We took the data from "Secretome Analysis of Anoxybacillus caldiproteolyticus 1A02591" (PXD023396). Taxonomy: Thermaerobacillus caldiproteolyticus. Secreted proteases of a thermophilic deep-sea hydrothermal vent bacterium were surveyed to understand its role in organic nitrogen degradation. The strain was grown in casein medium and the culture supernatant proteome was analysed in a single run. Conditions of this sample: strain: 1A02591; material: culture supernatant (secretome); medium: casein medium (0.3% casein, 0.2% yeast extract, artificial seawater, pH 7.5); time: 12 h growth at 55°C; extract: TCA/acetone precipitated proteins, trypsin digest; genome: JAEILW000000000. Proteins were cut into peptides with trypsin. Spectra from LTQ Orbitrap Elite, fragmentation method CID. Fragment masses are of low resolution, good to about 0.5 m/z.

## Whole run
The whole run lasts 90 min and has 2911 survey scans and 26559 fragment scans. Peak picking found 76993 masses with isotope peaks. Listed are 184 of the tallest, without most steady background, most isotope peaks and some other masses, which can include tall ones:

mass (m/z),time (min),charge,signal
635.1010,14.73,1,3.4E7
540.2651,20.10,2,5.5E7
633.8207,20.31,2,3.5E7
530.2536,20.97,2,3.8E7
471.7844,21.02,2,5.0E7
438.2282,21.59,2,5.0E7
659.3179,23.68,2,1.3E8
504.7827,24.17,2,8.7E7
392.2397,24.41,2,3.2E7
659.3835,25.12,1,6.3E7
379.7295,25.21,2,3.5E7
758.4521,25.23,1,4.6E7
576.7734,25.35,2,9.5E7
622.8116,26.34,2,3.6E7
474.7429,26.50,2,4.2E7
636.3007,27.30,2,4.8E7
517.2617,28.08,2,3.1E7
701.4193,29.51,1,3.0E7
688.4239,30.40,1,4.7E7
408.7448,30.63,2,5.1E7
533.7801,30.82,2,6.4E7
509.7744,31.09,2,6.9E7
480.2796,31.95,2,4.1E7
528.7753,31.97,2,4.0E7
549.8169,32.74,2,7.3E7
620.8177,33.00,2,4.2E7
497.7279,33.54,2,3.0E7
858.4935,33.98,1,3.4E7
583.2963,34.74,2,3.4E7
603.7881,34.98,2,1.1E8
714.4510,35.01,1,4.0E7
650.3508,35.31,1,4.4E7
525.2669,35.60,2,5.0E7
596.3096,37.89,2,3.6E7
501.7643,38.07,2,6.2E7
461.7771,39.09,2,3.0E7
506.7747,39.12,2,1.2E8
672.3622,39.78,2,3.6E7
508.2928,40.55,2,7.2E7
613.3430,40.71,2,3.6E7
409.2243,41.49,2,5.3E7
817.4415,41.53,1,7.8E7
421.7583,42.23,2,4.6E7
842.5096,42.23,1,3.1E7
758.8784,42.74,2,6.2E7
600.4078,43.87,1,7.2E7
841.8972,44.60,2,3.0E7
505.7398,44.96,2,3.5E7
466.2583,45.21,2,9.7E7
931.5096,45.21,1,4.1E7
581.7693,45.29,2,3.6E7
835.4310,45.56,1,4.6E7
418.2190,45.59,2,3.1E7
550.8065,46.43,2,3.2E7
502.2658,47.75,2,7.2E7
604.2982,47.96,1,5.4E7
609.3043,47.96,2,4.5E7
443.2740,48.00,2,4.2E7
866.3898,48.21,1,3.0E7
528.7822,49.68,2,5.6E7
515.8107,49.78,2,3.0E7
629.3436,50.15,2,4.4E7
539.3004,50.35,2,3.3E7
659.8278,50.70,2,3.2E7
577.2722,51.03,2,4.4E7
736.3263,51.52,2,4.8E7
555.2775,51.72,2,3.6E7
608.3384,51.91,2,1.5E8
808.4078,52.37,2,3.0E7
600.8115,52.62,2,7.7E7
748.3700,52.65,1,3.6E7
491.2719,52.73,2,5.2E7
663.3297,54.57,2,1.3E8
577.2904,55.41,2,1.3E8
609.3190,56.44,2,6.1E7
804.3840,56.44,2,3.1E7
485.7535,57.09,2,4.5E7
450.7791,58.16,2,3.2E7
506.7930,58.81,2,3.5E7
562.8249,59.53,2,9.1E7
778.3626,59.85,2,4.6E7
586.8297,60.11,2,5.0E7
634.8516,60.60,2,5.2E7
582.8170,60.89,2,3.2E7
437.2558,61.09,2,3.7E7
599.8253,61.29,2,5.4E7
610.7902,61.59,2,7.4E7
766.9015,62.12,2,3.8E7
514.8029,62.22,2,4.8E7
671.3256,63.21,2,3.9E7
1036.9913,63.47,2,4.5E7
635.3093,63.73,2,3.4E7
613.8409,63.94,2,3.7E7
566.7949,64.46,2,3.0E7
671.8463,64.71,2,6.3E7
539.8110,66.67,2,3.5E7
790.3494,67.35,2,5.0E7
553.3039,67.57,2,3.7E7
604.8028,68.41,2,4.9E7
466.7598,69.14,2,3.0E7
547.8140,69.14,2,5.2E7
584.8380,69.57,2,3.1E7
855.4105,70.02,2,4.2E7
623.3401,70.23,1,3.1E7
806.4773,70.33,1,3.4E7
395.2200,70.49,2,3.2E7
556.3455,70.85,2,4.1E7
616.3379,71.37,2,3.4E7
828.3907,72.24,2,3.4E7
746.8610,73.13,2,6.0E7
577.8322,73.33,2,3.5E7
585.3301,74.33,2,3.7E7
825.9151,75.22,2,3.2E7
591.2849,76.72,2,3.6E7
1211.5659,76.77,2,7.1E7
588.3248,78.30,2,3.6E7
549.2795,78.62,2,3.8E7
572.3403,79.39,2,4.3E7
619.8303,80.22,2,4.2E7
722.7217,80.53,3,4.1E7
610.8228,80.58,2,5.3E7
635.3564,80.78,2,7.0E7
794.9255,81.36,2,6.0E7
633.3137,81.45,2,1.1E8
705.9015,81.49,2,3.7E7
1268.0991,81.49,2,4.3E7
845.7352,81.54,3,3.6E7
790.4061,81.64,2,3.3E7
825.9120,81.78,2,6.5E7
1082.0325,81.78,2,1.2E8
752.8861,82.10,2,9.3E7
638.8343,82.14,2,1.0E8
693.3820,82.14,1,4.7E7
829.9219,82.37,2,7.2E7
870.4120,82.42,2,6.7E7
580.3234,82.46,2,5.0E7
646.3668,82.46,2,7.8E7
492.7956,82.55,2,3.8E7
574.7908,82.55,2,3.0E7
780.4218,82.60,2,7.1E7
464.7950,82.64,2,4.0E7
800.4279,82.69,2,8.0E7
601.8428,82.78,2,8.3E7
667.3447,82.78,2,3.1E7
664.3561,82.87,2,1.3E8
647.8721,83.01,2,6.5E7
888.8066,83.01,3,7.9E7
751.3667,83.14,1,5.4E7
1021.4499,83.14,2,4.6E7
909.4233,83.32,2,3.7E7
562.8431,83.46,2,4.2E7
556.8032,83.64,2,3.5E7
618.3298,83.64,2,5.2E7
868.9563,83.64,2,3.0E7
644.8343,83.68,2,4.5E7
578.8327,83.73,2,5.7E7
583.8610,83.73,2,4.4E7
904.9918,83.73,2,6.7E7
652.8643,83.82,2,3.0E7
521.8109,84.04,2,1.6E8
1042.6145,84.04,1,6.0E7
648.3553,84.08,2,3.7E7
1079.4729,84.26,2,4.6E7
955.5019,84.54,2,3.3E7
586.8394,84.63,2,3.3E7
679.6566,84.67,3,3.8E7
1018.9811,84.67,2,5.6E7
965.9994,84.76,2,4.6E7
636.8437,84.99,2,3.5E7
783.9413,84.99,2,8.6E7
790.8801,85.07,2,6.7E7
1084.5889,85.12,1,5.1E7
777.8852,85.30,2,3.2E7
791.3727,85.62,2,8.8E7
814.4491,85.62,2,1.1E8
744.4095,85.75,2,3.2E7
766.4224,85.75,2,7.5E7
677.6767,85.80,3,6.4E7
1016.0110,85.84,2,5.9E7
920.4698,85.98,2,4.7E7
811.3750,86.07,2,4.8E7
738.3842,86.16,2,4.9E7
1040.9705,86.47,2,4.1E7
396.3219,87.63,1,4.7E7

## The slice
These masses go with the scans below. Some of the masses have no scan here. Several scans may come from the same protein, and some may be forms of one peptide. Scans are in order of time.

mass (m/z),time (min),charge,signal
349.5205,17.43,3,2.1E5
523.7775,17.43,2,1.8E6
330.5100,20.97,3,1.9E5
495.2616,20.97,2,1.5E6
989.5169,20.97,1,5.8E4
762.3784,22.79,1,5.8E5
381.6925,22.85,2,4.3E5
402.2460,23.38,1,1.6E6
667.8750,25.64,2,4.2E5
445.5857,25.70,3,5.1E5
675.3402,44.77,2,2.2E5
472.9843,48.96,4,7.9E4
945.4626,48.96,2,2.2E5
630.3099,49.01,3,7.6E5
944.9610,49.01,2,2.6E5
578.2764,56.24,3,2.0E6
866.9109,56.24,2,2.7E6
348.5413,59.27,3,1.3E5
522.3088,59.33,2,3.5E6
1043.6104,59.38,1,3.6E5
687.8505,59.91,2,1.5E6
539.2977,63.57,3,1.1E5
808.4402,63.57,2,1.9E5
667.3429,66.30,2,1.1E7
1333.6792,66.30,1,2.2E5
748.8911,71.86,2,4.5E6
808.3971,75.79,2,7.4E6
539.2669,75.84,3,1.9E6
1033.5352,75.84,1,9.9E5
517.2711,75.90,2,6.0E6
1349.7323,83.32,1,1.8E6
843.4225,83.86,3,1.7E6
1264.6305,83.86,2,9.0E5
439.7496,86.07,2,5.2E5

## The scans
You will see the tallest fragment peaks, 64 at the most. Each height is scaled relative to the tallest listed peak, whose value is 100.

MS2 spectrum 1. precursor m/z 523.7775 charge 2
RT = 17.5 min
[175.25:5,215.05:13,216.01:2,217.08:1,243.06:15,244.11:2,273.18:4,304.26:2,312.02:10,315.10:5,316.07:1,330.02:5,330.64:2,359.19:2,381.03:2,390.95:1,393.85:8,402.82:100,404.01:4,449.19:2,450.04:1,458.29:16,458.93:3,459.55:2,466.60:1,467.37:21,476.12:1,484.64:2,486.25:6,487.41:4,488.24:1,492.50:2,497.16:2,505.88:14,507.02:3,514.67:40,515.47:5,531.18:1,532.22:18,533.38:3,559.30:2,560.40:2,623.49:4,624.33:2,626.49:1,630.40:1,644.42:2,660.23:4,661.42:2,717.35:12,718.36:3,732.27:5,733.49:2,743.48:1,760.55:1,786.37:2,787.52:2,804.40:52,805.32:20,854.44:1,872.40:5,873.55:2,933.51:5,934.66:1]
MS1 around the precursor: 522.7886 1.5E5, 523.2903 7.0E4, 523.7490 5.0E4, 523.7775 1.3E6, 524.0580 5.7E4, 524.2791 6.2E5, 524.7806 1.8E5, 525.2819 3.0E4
Best match: IESGKEVER - almost certain, 99%
Source protein: Imidazolonepropionase-like amidohydrolase (HNR31_002937, A0A7V9Z8T0, Thermaerobacillus caldiproteolyticus)
Annotation:
175.25: y1
532.22: y4
660.23: y5
330.64: y5 2+
717.35: y6
804.40: y7
402.82: y7 2+
933.51: y8
467.37: y8 2+
243.06: b2
330.02: b3
872.40: b8
786.37: y7-H2O
393.85: y7-H2O 2+
458.29: y8-H2O 2+
312.02: b3-H2O
215.05: a2
514.67: p-H2O 2+
533.38: y4 iso1
661.42: y5 iso1
718.36: y6 iso1
805.32: y7 iso1
873.55: b8 iso1
934.66: y8 iso1

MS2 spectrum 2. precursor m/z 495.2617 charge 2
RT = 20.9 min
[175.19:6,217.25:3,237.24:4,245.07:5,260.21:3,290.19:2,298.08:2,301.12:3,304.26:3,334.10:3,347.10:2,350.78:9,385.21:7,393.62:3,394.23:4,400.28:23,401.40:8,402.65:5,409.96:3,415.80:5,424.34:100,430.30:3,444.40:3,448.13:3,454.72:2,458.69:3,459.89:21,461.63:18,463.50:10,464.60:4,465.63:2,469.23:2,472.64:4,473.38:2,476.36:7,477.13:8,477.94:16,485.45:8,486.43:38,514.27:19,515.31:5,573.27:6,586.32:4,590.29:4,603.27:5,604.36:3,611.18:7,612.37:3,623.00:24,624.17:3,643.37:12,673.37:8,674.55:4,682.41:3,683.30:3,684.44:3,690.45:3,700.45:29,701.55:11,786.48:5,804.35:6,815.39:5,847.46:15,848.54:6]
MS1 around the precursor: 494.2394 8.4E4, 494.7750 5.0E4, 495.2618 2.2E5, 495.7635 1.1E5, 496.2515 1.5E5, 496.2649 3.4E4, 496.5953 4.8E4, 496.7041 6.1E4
Best match: AAFGENPKR - almost certain, 99%
Source protein: Imidazolonepropionase-like amidohydrolase (HNR31_002937, A0A7V9Z8T0, Thermaerobacillus caldiproteolyticus)
Annotation:
175.19: y1
400.28: y3
514.27: y4
643.37: y5
700.45: y6
350.78: y6 2+
847.46: y7
424.34: y7 2+
459.89: y8 2+
290.19: b3
347.10: b4
476.36: b5
590.29: b6
815.39: b8
682.41: y6-H2O
573.27: b6-NH3
486.43: p-H2O 2+
401.40: y3 iso1
515.31: y4 iso1
701.55: y6 iso1
848.54: y7 iso1

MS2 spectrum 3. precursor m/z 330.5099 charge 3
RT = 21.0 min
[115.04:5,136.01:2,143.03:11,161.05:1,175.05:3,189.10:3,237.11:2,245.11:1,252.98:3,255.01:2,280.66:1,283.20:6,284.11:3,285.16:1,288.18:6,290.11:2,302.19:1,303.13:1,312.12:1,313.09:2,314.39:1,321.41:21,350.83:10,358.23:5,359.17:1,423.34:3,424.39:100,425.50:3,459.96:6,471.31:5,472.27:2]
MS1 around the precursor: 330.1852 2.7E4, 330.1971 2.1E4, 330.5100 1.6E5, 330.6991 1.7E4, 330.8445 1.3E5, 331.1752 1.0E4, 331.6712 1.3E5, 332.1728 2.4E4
The same neutral mass as scan 2, in a different charge state and at about the same time. Shared peaks include scan 2's y1, y6 2+, y7 2+ and y8 2+.
Best match: AAFGENPKR - highly likely, 95%
Source protein: Imidazolonepropionase-like amidohydrolase (HNR31_002937, A0A7V9Z8T0, Thermaerobacillus caldiproteolyticus)
Annotation:
175.05: y1
350.83: y6 2+
424.39: y7 2+
459.96: y8 2+
143.03: b2
115.04: a2

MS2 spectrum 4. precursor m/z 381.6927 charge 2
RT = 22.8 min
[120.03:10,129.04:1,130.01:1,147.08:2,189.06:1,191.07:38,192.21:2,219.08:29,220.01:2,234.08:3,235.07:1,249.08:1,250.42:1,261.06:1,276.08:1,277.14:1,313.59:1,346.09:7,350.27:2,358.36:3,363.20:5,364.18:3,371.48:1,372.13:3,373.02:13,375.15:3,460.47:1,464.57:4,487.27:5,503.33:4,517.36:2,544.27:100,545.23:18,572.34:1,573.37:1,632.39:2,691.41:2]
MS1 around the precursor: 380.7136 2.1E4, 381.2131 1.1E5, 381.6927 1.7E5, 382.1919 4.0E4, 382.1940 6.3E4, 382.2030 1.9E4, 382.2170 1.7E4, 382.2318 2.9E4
Best match: AFGENPK - almost certain, 98%
Source protein: Imidazolonepropionase-like amidohydrolase (HNR31_002937, A0A7V9Z8T0, Thermaerobacillus caldiproteolyticus)
Annotation:
147.08: y1
358.36: y3
487.27: y4
544.27: y5
691.41: y6
346.09: y6 2+
219.08: b2
191.07: a2
373.02: p-H2O 2+
120.03: F immonium
545.23: y5 iso1

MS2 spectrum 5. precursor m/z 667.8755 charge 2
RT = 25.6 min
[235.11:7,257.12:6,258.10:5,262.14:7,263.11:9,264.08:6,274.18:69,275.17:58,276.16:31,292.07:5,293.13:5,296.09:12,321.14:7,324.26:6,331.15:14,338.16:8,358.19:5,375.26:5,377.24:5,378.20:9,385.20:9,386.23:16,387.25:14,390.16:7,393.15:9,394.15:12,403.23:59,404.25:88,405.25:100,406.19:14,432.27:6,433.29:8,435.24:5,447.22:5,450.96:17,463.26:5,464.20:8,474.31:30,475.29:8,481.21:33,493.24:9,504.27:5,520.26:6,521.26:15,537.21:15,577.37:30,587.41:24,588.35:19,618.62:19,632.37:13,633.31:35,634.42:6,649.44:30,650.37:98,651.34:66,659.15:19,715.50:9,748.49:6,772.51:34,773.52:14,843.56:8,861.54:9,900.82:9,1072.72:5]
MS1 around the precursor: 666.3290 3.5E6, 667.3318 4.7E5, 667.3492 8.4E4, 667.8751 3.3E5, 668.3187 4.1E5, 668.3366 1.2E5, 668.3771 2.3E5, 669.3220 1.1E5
Best match: VYGDKGKLPTTR - almost certain, 99%
Source protein: Imidazolonepropionase-like amidohydrolase (HNR31_002937, A0A7V9Z8T0, Thermaerobacillus caldiproteolyticus)
Annotation:
377.24: y3
474.31: y4
587.41: y5
715.50: y6
358.19: y6 2+
772.51: y7
900.82: y8
450.96: y8 2+
1072.72: y10
537.21: y10 2+
618.62: y11 2+
263.11: b2
435.24: b4
748.49: b7
861.54: b8
843.56: b8-H2O
235.11: a2
292.07: a3
659.15: p-H2O 2+
475.29: y4 iso1
773.52: y7 iso1

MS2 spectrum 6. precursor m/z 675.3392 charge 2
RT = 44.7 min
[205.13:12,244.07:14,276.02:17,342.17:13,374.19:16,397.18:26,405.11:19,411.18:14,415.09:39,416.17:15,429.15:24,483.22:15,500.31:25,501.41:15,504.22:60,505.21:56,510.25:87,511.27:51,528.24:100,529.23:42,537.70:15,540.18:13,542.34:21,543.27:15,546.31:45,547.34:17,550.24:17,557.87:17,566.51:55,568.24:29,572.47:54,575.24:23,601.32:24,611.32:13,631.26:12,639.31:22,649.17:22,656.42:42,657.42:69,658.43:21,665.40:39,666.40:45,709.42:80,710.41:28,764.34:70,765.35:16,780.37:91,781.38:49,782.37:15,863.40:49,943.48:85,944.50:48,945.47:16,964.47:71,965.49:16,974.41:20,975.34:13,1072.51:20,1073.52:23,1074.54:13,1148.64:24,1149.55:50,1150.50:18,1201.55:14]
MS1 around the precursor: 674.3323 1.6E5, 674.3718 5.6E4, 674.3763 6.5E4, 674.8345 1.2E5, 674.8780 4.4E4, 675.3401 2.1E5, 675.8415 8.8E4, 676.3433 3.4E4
Best match: TVGQTVDEM[Oxidation]VVR - almost certain, 99%
Source protein: Imidazolonepropionase-like amidohydrolase (HNR31_002937, A0A7V9Z8T0, Thermaerobacillus caldiproteolyticus)
Annotation:
649.17: y5
764.34: y6
863.40: y7
964.47: y8
1149.55: y10
575.24: y10 2+
631.26: y5-H2O
568.24: b6-H2O
666.40: p-H2O 2+
765.35: y6 iso1
965.49: y8 iso1
1150.50: y10 iso1

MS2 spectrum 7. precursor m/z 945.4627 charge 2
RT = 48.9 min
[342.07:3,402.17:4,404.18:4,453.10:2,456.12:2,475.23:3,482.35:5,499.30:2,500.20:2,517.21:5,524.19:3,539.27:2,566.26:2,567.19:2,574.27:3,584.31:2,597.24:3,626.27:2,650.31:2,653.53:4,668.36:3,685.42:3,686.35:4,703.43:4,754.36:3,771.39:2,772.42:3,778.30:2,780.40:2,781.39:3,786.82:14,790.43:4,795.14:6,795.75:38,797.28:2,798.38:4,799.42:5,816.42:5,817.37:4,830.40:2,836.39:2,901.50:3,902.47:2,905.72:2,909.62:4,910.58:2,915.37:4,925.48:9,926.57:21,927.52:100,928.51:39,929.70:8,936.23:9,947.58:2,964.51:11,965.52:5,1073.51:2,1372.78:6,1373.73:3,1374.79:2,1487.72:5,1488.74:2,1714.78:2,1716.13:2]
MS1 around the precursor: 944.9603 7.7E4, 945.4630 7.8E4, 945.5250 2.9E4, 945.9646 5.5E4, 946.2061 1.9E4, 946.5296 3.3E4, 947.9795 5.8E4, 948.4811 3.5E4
Best match: AIDGINPEDKGFDDARR selected as M+1 - almost certain, 99%
Source protein: Imidazolonepropionase-like amidohydrolase (HNR31_002937, A0A7V9Z8T0, Thermaerobacillus caldiproteolyticus)
Annotation:
402.17: y3
517.21: y4
836.39: y7
964.51: y8
795.75: y14 2+
909.62: y16 2+
584.31: b6
925.48: b9
1372.78: b13
1487.72: b14
1714.78: b16
499.30: y4-H2O
786.82: y14-H2O 2+ or y14-NH3 2+
936.23: p-H2O 2+
965.52: y8 iso1
1373.73: b13 iso1
1488.74: b14 iso1

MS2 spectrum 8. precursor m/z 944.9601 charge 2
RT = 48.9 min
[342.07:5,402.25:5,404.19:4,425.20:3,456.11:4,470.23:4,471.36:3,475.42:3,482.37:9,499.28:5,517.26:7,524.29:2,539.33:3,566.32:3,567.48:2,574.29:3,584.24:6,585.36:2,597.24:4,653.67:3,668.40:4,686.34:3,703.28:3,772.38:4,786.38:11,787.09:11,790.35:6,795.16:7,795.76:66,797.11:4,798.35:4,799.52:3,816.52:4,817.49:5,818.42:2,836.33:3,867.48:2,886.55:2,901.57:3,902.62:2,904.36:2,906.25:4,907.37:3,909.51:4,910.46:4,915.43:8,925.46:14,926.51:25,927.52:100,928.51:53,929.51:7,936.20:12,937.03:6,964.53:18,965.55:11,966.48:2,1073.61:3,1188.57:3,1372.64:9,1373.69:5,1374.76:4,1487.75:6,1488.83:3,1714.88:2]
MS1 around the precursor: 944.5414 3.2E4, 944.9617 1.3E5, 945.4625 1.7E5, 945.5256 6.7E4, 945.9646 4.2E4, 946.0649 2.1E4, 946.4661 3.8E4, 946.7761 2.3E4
Best match: AIDGINPEDKGFDDARR - almost certain, 99%
Source protein: Imidazolonepropionase-like amidohydrolase (HNR31_002937, A0A7V9Z8T0, Thermaerobacillus caldiproteolyticus)
Annotation:
402.25: y3
517.26: y4
836.33: y7
964.53: y8
795.76: y14 2+
909.51: y16 2+
470.23: b5
584.24: b6
925.46: b9
1372.64: b13
1487.75: b14
1714.88: b16
499.28: y4-H2O
786.38: y14-H2O 2+
566.32: b6-H2O
936.20: p-H2O 2+
585.36: b6 iso1
965.55: y8 iso1
1373.69: b13 iso1
1488.83: b14 iso1

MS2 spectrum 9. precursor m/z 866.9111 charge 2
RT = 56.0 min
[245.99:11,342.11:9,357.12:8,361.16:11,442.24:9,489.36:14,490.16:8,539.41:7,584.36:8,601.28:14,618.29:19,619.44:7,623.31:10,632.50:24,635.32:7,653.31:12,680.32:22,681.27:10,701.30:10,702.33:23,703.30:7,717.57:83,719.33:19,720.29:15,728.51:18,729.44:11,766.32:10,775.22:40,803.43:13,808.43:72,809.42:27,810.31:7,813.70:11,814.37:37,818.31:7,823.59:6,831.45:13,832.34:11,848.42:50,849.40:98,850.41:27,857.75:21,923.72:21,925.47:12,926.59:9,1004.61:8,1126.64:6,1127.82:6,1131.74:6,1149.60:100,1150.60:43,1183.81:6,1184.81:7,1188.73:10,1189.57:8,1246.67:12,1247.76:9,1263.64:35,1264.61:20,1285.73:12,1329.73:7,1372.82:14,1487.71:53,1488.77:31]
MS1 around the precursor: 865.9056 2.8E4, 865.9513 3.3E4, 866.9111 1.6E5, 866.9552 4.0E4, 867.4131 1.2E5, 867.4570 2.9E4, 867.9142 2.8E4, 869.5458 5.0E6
Compared with scan 8, the neutral mass is about 156.10 Da lighter. The peaks in common include scan 8's b6, b9, b13 and b14. Shifted by that mass, divided by the ion's charge: scan 8's y4 to 361.16 (y3 here), y7 to 680.32 (y6 here), y8 to 808.43 (y7 here), y14 2+ to 717.57 (y13 2+ here), y16 2+ to 831.45 (y15 2+ here).
Best match: AIDGINPEDKGFDDAR - almost certain, 99%
Source protein: Imidazolonepropionase-like amidohydrolase (HNR31_002937, A0A7V9Z8T0, Thermaerobacillus caldiproteolyticus)
Annotation:
361.16: y3
623.31: y5
680.32: y6
808.43: y7
1149.60: y10
1263.64: y11
632.50: y11 2+
717.57: y13 2+
775.22: y14 2+
831.45: y15 2+
357.12: b4
584.36: b6
925.47: b9
1372.82: b13
1487.71: b14
1246.67: y11-NH3
442.24: a5
681.27: y6 iso1
809.42: y7 iso1
1150.60: y10 iso1
1247.76: y11-NH3 iso1
1264.61: y11 iso1
1488.77: b14 iso1

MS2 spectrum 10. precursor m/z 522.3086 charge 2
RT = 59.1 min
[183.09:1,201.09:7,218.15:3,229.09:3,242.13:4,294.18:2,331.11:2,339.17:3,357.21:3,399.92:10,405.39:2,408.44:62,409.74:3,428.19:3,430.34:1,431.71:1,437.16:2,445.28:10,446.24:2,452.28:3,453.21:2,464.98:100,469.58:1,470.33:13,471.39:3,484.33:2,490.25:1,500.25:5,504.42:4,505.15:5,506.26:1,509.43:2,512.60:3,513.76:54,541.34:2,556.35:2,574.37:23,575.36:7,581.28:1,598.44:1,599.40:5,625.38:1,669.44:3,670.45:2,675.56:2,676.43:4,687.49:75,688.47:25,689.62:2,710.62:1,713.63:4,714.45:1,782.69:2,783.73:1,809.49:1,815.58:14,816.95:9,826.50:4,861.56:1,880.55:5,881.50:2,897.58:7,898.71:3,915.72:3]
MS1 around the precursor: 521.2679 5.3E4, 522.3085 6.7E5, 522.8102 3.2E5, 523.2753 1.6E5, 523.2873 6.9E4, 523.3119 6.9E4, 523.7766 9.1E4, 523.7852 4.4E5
Best match: DLKLENLAK - almost certain, 99%
Source protein: Imidazolonepropionase-like amidohydrolase (HNR31_002937, A0A7V9Z8T0, Thermaerobacillus caldiproteolyticus)
Annotation:
218.15: y2
445.28: y4
574.37: y5
687.49: y6
815.58: y7
408.44: y7 2+
464.98: y8 2+
229.09: b2
470.33: b4
599.40: b5
826.50: b7
897.58: b8
669.44: y6-H2O
339.17: b3-H2O
452.28: b4-H2O
880.55: b8-NH3
513.76: p-H2O 2+
446.24: y4 iso1
471.39: b4 iso1
575.36: y5 iso1
688.47: y6 iso1
881.50: b8-NH3 iso1
898.71: b8 iso1

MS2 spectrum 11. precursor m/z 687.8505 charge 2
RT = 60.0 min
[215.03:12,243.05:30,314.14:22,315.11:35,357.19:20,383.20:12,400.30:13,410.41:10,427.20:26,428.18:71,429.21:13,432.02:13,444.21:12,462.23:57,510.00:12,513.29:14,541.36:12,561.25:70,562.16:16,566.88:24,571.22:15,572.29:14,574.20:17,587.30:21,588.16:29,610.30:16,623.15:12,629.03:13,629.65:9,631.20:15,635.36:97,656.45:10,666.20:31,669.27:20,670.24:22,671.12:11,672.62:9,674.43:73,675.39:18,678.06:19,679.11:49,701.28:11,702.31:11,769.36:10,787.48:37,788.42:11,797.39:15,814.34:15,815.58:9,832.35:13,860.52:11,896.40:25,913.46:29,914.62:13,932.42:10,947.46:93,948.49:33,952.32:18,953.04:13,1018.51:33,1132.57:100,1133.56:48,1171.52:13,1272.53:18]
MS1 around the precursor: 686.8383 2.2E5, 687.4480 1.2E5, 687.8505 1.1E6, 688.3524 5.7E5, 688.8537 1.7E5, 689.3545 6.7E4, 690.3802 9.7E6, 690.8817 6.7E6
Best match: IENAC[Carbamidomethyl]IIVEEGK - almost certain, 99%
Source protein: Imidazolonepropionase-like amidohydrolase (HNR31_002937, A0A7V9Z8T0, Thermaerobacillus caldiproteolyticus)
Annotation:
462.23: y4
561.25: y5
674.43: y6
787.48: y7
947.46: y8
1018.51: y9
510.00: y9 2+
1132.57: y10
566.88: y10 2+
243.05: b2
357.19: b3
428.18: b4
588.16: b5
701.28: b6
814.34: b7
913.46: b8
1171.52: b10
315.11: y3-H2O
444.21: y4-H2O
571.22: b5-NH3
797.39: b7-NH3
896.40: b8-NH3
215.03: a2
400.30: a4
679.11: p-H2O 2+
429.21: b4 iso1
562.16: y5 iso1
675.39: y6 iso1
788.42: y7 iso1
914.62: b8 iso1
948.49: y8 iso1
1133.56: y10 iso1

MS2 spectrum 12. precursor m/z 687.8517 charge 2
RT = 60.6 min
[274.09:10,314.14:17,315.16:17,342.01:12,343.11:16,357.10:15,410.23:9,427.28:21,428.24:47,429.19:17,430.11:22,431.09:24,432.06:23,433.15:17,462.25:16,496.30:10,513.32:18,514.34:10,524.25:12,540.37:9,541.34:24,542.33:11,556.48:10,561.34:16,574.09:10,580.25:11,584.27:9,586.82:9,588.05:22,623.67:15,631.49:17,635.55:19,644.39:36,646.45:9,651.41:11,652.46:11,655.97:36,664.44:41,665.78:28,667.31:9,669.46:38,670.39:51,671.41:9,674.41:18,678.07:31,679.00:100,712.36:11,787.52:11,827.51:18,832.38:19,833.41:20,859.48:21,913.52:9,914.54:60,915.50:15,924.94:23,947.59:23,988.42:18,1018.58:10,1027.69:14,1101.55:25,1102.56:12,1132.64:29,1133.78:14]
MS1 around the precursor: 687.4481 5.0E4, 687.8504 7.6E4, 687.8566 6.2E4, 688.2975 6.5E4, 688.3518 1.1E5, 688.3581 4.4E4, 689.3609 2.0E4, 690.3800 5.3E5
The same precursor as scan 11. Recurring here: scan 11's b8, y4, y5, y6, y7, y8, y9 and y10.
Best match: IENAC[Carbamidomethyl]IIVEEGK - almost certain, 99%
Source protein: Imidazolonepropionase-like amidohydrolase (HNR31_002937, A0A7V9Z8T0, Thermaerobacillus caldiproteolyticus)
Annotation:
462.25: y4
561.34: y5
674.41: y6
787.52: y7
947.59: y8
1018.58: y9
1132.64: y10
631.49: y11 2+
357.10: b3
428.24: b4
913.52: b8
315.16: y3-H2O
410.23: b4-H2O
679.00: p-H2O 2+
429.19: b4 iso1
1133.78: y10 iso1

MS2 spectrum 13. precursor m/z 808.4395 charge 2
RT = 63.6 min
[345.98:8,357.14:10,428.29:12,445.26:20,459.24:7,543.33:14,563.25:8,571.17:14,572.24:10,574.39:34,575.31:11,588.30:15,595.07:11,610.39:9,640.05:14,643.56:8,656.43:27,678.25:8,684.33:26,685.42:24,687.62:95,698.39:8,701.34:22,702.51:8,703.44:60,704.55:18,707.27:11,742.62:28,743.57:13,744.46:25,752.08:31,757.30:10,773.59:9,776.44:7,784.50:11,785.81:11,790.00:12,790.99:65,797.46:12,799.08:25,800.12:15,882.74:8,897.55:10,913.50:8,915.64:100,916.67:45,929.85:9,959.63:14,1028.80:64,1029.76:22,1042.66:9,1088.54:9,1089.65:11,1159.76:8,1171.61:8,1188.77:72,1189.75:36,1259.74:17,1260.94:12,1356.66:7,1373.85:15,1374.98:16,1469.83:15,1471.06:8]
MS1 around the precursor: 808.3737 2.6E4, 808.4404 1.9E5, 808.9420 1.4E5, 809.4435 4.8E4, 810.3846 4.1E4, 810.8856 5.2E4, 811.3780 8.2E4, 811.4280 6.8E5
Against scan 12, this peptide measures about 241.18 Da heavier. Recurring here: that scan's b3, b4 and b8. Shifted by that mass: that scan's y4 to 703.44 (y6 here), y6 to 915.64 (y8 here), y7 to 1028.80 (y9 here), y8 to 1188.77 (y10 here), y9 to 1259.74 (y11 here).
Best match: IENAC[Carbamidomethyl]IIVEEGKIK - almost certain, 99%
Source protein: Imidazolonepropionase-like amidohydrolase (HNR31_002937, A0A7V9Z8T0, Thermaerobacillus caldiproteolyticus)
Annotation:
445.26: y4
574.39: y5
703.44: y6
915.64: y8
1028.80: y9
1188.77: y10
595.07: y10 2+
1259.74: y11
1373.85: y12
687.62: y12 2+
752.08: y13 2+
357.14: b3
428.29: b4
588.30: b5
701.34: b6
913.50: b8
1042.66: b9
1171.61: b10
1356.66: b12
1469.83: b13
784.50: y7-H2O
897.55: y8-H2O
571.17: b5-NH3
684.33: b6-NH3
797.46: b7-NH3
575.31: y5 iso1
702.51: b6 iso1
704.55: y6 iso1
916.67: y8 iso1
1029.76: y9 iso1
1189.75: y10 iso1
1374.98: y12 iso1

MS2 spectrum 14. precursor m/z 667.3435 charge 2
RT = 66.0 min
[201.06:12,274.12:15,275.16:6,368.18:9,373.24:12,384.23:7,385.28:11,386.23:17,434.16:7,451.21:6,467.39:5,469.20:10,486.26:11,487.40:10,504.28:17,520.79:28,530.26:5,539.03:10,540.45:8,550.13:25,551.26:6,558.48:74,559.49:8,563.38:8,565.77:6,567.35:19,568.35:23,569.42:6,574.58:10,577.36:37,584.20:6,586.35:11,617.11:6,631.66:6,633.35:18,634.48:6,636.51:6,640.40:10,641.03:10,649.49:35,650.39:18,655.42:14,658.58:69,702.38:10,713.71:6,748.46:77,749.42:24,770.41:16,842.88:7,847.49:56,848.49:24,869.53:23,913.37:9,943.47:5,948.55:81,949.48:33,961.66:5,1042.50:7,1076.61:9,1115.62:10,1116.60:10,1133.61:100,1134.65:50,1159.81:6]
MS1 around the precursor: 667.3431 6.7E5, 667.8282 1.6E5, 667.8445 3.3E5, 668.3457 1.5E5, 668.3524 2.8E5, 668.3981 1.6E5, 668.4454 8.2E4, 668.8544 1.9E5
Relative to scan 6, this peptide measures about 15.99 Da lighter. Moved by the same mass: scan 6's y5 to 633.35, y6 to 748.46, y7 to 847.49, y8 to 948.55, y10 to 1133.61.
Best match: TVGQTVDEMVVR - almost certain, 99%
Source protein: Imidazolonepropionase-like amidohydrolase (HNR31_002937, A0A7V9Z8T0, Thermaerobacillus caldiproteolyticus)
Annotation:
274.12: y2
373.24: y3
504.28: y4
633.35: y5
748.46: y6
847.49: y7
948.55: y8
1076.61: y9
539.03: y9 2+
1133.61: y10
567.35: y10 2+
617.11: y11 2+
201.06: b2
386.23: b4
586.35: b6
486.26: y4-H2O
1115.62: y10-H2O
1116.60: y10-NH3
368.18: b4-H2O
469.20: b5-H2O
568.35: b6-H2O
943.47: b9-H2O
1042.50: b10-H2O
658.58: p-H2O 2+
634.48: y5 iso1
749.42: y6 iso1
848.49: y7 iso1
949.48: y8 iso1
1134.65: y10 iso1

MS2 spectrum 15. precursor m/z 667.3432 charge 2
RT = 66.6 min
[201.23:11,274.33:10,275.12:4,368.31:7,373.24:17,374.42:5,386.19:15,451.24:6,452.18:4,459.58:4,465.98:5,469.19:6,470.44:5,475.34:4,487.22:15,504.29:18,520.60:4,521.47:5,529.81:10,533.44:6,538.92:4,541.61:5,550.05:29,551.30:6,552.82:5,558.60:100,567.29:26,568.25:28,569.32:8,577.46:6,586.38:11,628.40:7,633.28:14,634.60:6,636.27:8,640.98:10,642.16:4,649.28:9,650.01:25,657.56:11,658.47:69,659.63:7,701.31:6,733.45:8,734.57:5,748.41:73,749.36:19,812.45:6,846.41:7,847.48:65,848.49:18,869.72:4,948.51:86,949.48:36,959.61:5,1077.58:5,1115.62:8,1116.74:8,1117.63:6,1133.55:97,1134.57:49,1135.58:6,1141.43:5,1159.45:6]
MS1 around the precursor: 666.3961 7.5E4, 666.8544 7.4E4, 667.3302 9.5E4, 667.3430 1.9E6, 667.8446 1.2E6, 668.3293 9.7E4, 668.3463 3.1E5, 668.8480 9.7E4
Same precursor as scan 14. The peaks in common include that scan's y4, y5, y6, y7, y8, y9 2+, y10 and y10 2+.
Best match: TVGQTVDEMVVR - almost certain, 99%
Source protein: Imidazolonepropionase-like amidohydrolase (HNR31_002937, A0A7V9Z8T0, Thermaerobacillus caldiproteolyticus)
Annotation:
274.33: y2
373.24: y3
504.29: y4
633.28: y5
748.41: y6
847.48: y7
948.51: y8
538.92: y9 2+
1133.55: y10
567.29: y10 2+
201.23: b2
386.19: b4
487.22: b5
586.38: b6
701.31: b7
1159.45: b11
529.81: y9-H2O 2+
1115.62: y10-H2O
368.31: b4-H2O
469.19: b5-H2O
568.25: b6-H2O
812.45: b8-H2O
658.47: p-H2O 2+
374.42: y3 iso1
749.36: y6 iso1
848.49: y7 iso1
949.48: y8 iso1
1134.57: y10 iso1

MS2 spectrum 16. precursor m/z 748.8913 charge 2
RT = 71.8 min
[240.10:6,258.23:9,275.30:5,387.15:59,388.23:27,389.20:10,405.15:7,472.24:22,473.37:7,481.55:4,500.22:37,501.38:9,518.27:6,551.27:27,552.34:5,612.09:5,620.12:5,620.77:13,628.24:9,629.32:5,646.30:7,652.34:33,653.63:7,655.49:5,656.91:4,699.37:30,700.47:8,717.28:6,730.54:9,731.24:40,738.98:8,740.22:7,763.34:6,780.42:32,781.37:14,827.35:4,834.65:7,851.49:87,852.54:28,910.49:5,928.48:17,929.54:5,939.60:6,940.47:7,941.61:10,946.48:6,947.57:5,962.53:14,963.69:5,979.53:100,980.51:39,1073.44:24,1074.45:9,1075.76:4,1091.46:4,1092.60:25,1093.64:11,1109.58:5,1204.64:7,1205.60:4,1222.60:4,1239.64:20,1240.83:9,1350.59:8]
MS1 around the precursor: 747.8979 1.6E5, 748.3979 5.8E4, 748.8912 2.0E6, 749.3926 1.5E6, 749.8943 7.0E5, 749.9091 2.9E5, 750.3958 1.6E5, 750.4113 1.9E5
Best match: EQFIQAQTYLQK - almost certain, 99%
Source protein: Imidazolonepropionase-like amidohydrolase (HNR31_002937, A0A7V9Z8T0, Thermaerobacillus caldiproteolyticus)
Annotation:
275.30: y2
551.27: y4
652.34: y5
780.42: y6
851.49: y7
979.53: y8
1092.60: y9
1239.64: y10
620.77: y10 2+
405.15: b3
518.27: b4
646.30: b5
717.28: b6
946.48: b8
1109.58: b9
1350.59: b11
763.34: y6-NH3
962.53: y8-NH3
240.10: b2-H2O
387.15: b3-H2O
500.22: b4-H2O
628.24: b5-H2O
699.37: b6-H2O
827.35: b7-H2O
928.48: b8-H2O
1091.46: b9-H2O
1204.64: b10-H2O
258.23: b2 or y2-NH3
501.38: b4-H2O iso1
552.34: y4 iso1
781.37: y6 iso1
852.54: y7 iso1
947.57: b8 iso1
963.69: y8-NH3 iso1
980.51: y8 iso1
1093.64: y9 iso1
1240.83: y10 iso1

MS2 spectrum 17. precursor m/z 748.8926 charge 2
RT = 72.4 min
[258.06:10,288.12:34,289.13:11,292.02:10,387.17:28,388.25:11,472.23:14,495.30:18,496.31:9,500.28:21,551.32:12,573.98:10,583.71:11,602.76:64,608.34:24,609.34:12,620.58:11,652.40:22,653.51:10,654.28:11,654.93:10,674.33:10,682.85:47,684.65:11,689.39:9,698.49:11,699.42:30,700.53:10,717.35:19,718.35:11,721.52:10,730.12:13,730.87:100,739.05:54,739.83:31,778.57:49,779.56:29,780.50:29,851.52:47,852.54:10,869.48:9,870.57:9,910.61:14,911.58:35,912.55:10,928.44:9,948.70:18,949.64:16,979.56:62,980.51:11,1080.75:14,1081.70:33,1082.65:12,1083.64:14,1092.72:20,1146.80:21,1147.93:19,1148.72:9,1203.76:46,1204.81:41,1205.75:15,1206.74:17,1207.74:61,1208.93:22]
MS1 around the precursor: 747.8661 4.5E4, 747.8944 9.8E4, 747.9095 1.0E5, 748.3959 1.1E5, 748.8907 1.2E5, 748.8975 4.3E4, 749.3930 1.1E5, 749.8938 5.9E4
The same precursor as scan 16. The peaks in common include scan 16's b6, y4, y5, y6, y7, y8, y9 and y10 2+.
Best match: EQFIQAQTYLQK - almost certain, 99%
Source protein: Imidazolonepropionase-like amidohydrolase (HNR31_002937, A0A7V9Z8T0, Thermaerobacillus caldiproteolyticus)
Annotation:
551.32: y4
652.40: y5
780.50: y6
851.52: y7
979.56: y8
1092.72: y9
620.58: y10 2+
684.65: y11 2+
258.06: b2
717.35: b6
387.17: b3-H2O
500.28: b4-H2O
699.42: b6-H2O
928.44: b8-H2O
689.39: a6
653.51: y5 iso1
700.53: b6-H2O iso1
718.35: b6 iso1
852.54: y7 iso1
980.51: y8 iso1

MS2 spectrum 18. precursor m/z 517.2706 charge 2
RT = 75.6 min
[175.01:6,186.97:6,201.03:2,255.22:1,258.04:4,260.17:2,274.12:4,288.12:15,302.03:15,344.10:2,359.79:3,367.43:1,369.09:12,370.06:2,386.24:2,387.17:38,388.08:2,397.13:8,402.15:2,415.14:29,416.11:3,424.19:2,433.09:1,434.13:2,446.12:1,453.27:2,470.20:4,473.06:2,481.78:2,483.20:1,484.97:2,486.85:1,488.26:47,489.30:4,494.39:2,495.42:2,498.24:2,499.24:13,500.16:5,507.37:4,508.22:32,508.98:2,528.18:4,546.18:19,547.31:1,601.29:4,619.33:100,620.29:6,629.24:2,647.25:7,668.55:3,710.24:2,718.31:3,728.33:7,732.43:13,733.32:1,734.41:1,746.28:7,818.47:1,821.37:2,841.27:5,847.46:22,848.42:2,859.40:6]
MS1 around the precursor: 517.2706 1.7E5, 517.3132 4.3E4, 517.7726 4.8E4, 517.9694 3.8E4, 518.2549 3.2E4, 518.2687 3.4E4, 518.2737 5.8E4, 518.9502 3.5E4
Best match: ADDIMTVIR - almost certain, 99%
Source protein: Imidazolonepropionase-like amidohydrolase (HNR31_002937, A0A7V9Z8T0, Thermaerobacillus caldiproteolyticus)
Annotation:
175.01: y1
288.12: y2
387.17: y3
488.26: y4
619.33: y5
732.43: y6
847.46: y7
481.78: y8 2+
186.97: b2
302.03: b3
415.14: b4
546.18: b5
647.25: b6
746.28: b7
859.40: b8
369.09: y3-H2O
470.20: y4-H2O
601.29: y5-H2O
397.13: b4-H2O
528.18: b5-H2O
629.24: b6-H2O
728.33: b7-H2O
841.27: b8-H2O
274.12: a3
718.31: a7
508.22: p-H2O 2+
370.06: y3-H2O iso1
388.08: y3 iso1
416.11: b4 iso1
489.30: y4 iso1
547.31: b5 iso1
620.29: y5 iso1
733.32: y6 iso1
848.42: y7 iso1

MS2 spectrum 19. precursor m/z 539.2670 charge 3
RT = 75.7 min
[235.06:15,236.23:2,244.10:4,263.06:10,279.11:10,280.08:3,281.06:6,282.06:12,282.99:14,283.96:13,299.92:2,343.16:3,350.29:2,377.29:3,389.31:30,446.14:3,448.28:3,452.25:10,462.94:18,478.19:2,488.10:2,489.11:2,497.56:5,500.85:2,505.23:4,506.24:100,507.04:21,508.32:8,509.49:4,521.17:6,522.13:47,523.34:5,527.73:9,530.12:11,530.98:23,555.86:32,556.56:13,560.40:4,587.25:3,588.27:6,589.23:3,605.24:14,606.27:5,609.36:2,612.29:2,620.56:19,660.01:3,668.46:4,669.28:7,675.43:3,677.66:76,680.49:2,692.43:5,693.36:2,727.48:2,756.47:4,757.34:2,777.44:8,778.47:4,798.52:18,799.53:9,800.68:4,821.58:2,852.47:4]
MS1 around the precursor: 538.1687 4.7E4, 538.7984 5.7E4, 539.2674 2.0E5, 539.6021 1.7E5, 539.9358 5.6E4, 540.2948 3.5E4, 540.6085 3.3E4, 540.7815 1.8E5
Best match: DFNEVSFPATPHVR - almost certain, 99%
Source protein: Imidazolonepropionase-like amidohydrolase (HNR31_002937, A0A7V9Z8T0, Thermaerobacillus caldiproteolyticus)
Annotation:
508.32: y4
609.36: y5
680.49: y6
777.44: y7
389.31: y7 2+
462.94: y8 2+
555.86: y10 2+
620.56: y11 2+
677.66: y12 2+
452.25: y12 3+
263.06: b2
377.29: b3
605.24: b5
692.43: b6
587.25: b5-H2O
588.27: b5-NH3
235.06: a2
506.24: b4 or y9 2+
509.49: y4 iso1
589.23: b5-NH3 iso1
606.27: b5 iso1
693.36: b6 iso1
778.47: y7 iso1

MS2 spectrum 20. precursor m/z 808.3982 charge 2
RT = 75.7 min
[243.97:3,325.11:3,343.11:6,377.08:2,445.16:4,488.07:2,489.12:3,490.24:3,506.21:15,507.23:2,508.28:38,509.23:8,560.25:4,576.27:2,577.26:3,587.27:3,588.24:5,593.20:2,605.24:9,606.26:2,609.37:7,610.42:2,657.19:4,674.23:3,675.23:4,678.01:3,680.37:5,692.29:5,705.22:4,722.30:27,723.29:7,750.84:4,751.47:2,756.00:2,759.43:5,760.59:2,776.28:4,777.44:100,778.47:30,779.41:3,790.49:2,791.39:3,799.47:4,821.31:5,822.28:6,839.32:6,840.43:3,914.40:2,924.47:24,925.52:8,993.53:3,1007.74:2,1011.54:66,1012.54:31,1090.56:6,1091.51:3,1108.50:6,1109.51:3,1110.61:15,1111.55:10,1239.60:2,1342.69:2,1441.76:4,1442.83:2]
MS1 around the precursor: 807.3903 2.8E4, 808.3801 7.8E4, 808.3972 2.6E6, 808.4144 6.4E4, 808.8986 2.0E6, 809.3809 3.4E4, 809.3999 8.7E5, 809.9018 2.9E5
Same neutral mass as scan 19, at another charge and at about the same time. The peaks in common include scan 19's b3, b5, b6, y4, y5, y6 and y7.
Best match: DFNEVSFPATPHVR - almost certain, 99%
Source protein: Imidazolonepropionase-like amidohydrolase (HNR31_002937, A0A7V9Z8T0, Thermaerobacillus caldiproteolyticus)
Annotation:
508.28: y4
609.37: y5
680.37: y6
777.44: y7
924.47: y8
1011.54: y9
1110.61: y10
1239.60: y11
750.84: y13 2+
377.08: b3
506.21: b4
605.24: b5
692.29: b6
839.32: b7
1108.50: b10
1342.69: b12
1441.76: b13
490.24: y4-H2O
759.43: y7-H2O
993.53: y9-H2O
489.12: b4-NH3
587.27: b5-H2O
588.24: b5-NH3
674.23: b6-H2O
675.23: b6-NH3
821.31: b7-H2O
822.28: b7-NH3
1090.56: b10-H2O
577.26: a5
799.47: p-H2O 2+
507.23: b4 iso1
509.23: y4 iso1
606.26: b5 iso1
610.42: y5 iso1
760.59: y7-H2O iso1
778.47: y7 iso1
840.43: b7 iso1
925.52: y8 iso1
1012.54: y9 iso1
1109.51: b10 iso1
1111.55: y10 iso1
1442.83: b13 iso1

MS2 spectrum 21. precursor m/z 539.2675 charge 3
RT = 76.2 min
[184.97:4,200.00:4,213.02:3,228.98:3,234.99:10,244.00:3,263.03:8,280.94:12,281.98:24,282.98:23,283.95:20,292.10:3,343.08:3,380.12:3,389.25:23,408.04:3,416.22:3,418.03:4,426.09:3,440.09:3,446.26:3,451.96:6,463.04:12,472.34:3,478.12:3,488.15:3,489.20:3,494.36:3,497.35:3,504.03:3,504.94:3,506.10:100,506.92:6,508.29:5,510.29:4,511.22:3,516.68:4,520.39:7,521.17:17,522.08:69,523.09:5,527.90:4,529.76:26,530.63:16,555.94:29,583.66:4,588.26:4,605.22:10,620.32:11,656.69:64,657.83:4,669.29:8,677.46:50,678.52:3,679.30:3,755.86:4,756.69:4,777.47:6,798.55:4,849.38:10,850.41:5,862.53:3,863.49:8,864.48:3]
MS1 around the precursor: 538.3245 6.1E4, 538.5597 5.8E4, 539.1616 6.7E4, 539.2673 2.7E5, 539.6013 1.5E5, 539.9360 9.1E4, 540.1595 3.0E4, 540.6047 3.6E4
Same neutral mass as scan 20, in a different charge state and at about the same time. The peaks in common include that scan's b5, y4 and y7.
Best match: DFNEVSFPATPHVR - almost certain, 99%
Source protein: Imidazolonepropionase-like amidohydrolase (HNR31_002937, A0A7V9Z8T0, Thermaerobacillus caldiproteolyticus)
Annotation:
508.29: y4
777.47: y7
389.25: y7 2+
463.04: y8 2+
555.94: y10 2+
620.32: y11 2+
677.46: y12 2+
263.03: b2
605.22: b5
488.15: b4-H2O
234.99: a2
506.10: b4 or y9 2+

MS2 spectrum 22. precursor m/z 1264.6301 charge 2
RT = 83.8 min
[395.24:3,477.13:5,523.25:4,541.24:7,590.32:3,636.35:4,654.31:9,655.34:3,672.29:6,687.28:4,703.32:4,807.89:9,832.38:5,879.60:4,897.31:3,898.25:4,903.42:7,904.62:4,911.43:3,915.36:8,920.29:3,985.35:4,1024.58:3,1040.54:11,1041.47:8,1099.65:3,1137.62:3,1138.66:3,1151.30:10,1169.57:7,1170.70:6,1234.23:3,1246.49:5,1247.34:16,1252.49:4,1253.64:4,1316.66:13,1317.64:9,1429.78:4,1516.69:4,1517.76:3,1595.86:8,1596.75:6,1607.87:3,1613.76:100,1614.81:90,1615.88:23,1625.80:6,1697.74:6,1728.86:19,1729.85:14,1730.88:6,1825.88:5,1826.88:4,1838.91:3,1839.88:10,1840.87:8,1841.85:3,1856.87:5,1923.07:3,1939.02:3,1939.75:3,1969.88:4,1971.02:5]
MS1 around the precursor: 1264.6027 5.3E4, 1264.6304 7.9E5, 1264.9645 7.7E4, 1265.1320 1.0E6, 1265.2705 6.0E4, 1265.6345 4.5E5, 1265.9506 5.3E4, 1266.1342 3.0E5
Best match: EVTTQLQDPSLFEHAEIIDASGK - almost certain, 99%
Source protein: Imidazolonepropionase-like amidohydrolase (HNR31_002937, A0A7V9Z8T0, Thermaerobacillus caldiproteolyticus)
Annotation:
477.13: y5
590.32: y6
703.32: y7
832.38: y8
903.42: y9
1040.54: y10
1169.57: y11
1316.66: y12
1429.78: y13
1516.69: y14
1613.76: y15
807.89: y15 2+
1728.86: y16
1856.87: y17
1969.88: y18
672.29: b6
915.36: b8
1099.65: b10
1625.80: b14
1825.88: b16
1939.02: b17
1595.86: y15-H2O
1838.91: y17-H2O
1839.88: y17-NH3
541.24: b5-H2O
654.31: b6-H2O
897.31: b8-H2O
1607.87: b14-H2O
904.62: y9 iso1
1041.47: y10 iso1
1170.70: y11 iso1
1317.64: y12 iso1
1517.76: y14 iso1
1614.81: y15 iso1
1729.85: y16 iso1
1826.88: b16 iso1
1840.87: y17-NH3 iso1
1971.02: y18 iso1

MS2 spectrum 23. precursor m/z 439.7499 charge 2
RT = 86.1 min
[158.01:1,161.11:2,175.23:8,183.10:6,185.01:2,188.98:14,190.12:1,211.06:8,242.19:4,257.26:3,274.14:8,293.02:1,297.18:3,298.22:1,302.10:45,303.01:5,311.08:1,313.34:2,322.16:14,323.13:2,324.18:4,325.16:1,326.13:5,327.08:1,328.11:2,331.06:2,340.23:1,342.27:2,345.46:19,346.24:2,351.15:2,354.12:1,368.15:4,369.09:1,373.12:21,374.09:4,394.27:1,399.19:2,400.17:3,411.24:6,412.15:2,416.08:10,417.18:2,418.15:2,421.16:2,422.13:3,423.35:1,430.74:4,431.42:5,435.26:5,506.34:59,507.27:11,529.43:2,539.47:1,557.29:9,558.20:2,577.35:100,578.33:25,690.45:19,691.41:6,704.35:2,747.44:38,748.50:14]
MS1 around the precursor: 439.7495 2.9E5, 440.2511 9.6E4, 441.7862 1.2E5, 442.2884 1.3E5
Best match: MGIAALFR - almost certain, 99%
Source protein: Imidazolonepropionase-like amidohydrolase (HNR31_002937, A0A7V9Z8T0, Thermaerobacillus caldiproteolyticus)
Annotation:
175.23: y1
322.16: y2
435.26: y3
506.34: y4
577.35: y5
690.45: y6
747.44: y7
188.98: b2
302.10: b3
373.12: b4
557.29: b6
704.35: b7
274.14: a3
430.74: p-H2O 2+
374.09: b4 iso1
507.27: y4 iso1
558.20: b6 iso1
578.33: y5 iso1
691.41: y6 iso1
748.50: y7 iso1

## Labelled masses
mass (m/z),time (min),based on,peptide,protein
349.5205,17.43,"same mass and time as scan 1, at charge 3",IESGKEVER,Imidazolonepropionase-like amidohydrolase (A0A7V9Z8T0)
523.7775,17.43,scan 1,IESGKEVER,Imidazolonepropionase-like amidohydrolase (A0A7V9Z8T0)
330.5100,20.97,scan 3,AAFGENPKR,Imidazolonepropionase-like amidohydrolase (A0A7V9Z8T0)
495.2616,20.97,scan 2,AAFGENPKR,Imidazolonepropionase-like amidohydrolase (A0A7V9Z8T0)
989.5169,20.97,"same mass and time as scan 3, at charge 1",AAFGENPKR,Imidazolonepropionase-like amidohydrolase (A0A7V9Z8T0)
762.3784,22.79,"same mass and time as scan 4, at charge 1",AFGENPK,Imidazolonepropionase-like amidohydrolase (A0A7V9Z8T0)
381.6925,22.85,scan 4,AFGENPK,Imidazolonepropionase-like amidohydrolase (A0A7V9Z8T0)
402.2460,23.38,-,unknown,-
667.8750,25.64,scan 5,VYGDKGKLPTTR,Imidazolonepropionase-like amidohydrolase (A0A7V9Z8T0)
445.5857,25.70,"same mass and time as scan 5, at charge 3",VYGDKGKLPTTR,Imidazolonepropionase-like amidohydrolase (A0A7V9Z8T0)
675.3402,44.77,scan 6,TVGQTVDEM[Oxidation]VVR,Imidazolonepropionase-like amidohydrolase (A0A7V9Z8T0)
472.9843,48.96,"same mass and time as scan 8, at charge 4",AIDGINPEDKGFDDARR,Imidazolonepropionase-like amidohydrolase (A0A7V9Z8T0)
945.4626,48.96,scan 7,AIDGINPEDKGFDDARR selected as M+1,Imidazolonepropionase-like amidohydrolase (A0A7V9Z8T0)
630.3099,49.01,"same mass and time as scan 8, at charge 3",AIDGINPEDKGFDDARR,Imidazolonepropionase-like amidohydrolase (A0A7V9Z8T0)
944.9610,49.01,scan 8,AIDGINPEDKGFDDARR,Imidazolonepropionase-like amidohydrolase (A0A7V9Z8T0)
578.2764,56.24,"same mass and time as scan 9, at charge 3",AIDGINPEDKGFDDAR,Imidazolonepropionase-like amidohydrolase (A0A7V9Z8T0)
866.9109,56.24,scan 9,AIDGINPEDKGFDDAR,Imidazolonepropionase-like amidohydrolase (A0A7V9Z8T0)
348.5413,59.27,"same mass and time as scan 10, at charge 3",DLKLENLAK,Imidazolonepropionase-like amidohydrolase (A0A7V9Z8T0)
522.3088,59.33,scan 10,DLKLENLAK,Imidazolonepropionase-like amidohydrolase (A0A7V9Z8T0)
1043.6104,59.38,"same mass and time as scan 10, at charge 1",DLKLENLAK,Imidazolonepropionase-like amidohydrolase (A0A7V9Z8T0)
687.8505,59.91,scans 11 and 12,IENAC[Carbamidomethyl]IIVEEGK,Imidazolonepropionase-like amidohydrolase (A0A7V9Z8T0)
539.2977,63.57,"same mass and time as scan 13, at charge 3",IENAC[Carbamidomethyl]IIVEEGKIK,Imidazolonepropionase-like amidohydrolase (A0A7V9Z8T0)
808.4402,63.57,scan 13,IENAC[Carbamidomethyl]IIVEEGKIK,Imidazolonepropionase-like amidohydrolase (A0A7V9Z8T0)
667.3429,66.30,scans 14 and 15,TVGQTVDEMVVR,Imidazolonepropionase-like amidohydrolase (A0A7V9Z8T0)
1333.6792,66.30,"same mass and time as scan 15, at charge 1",TVGQTVDEMVVR,Imidazolonepropionase-like amidohydrolase (A0A7V9Z8T0)
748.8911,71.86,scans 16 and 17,EQFIQAQTYLQK,Imidazolonepropionase-like amidohydrolase (A0A7V9Z8T0)
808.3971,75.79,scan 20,DFNEVSFPATPHVR,Imidazolonepropionase-like amidohydrolase (A0A7V9Z8T0)
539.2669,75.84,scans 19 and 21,DFNEVSFPATPHVR,Imidazolonepropionase-like amidohydrolase (A0A7V9Z8T0)
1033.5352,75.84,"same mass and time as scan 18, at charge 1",ADDIMTVIR,Imidazolonepropionase-like amidohydrolase (A0A7V9Z8T0)
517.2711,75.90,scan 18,ADDIMTVIR,Imidazolonepropionase-like amidohydrolase (A0A7V9Z8T0)
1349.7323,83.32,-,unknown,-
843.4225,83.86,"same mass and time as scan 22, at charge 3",EVTTQLQDPSLFEHAEIIDASGK,Imidazolonepropionase-like amidohydrolase (A0A7V9Z8T0)
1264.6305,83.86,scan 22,EVTTQLQDPSLFEHAEIIDASGK,Imidazolonepropionase-like amidohydrolase (A0A7V9Z8T0)
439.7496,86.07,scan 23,MGIAALFR,Imidazolonepropionase-like amidohydrolase (A0A7V9Z8T0)

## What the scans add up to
- Scans 1, 2, 3, 4, 5, 6, 7, 8, 9, 10, 11, 12, 13, 14, 15, 16, 17, 18, 19, 20, 21, 22 and 23: 15 peptides of Imidazolonepropionase-like amidohydrolase (HNR31_002937, A0A7V9Z8T0, Thermaerobacillus caldiproteolyticus). These scans cover residues 17-53, 79-109, 134-145, 152-210 and 225-233 of its 384 residues.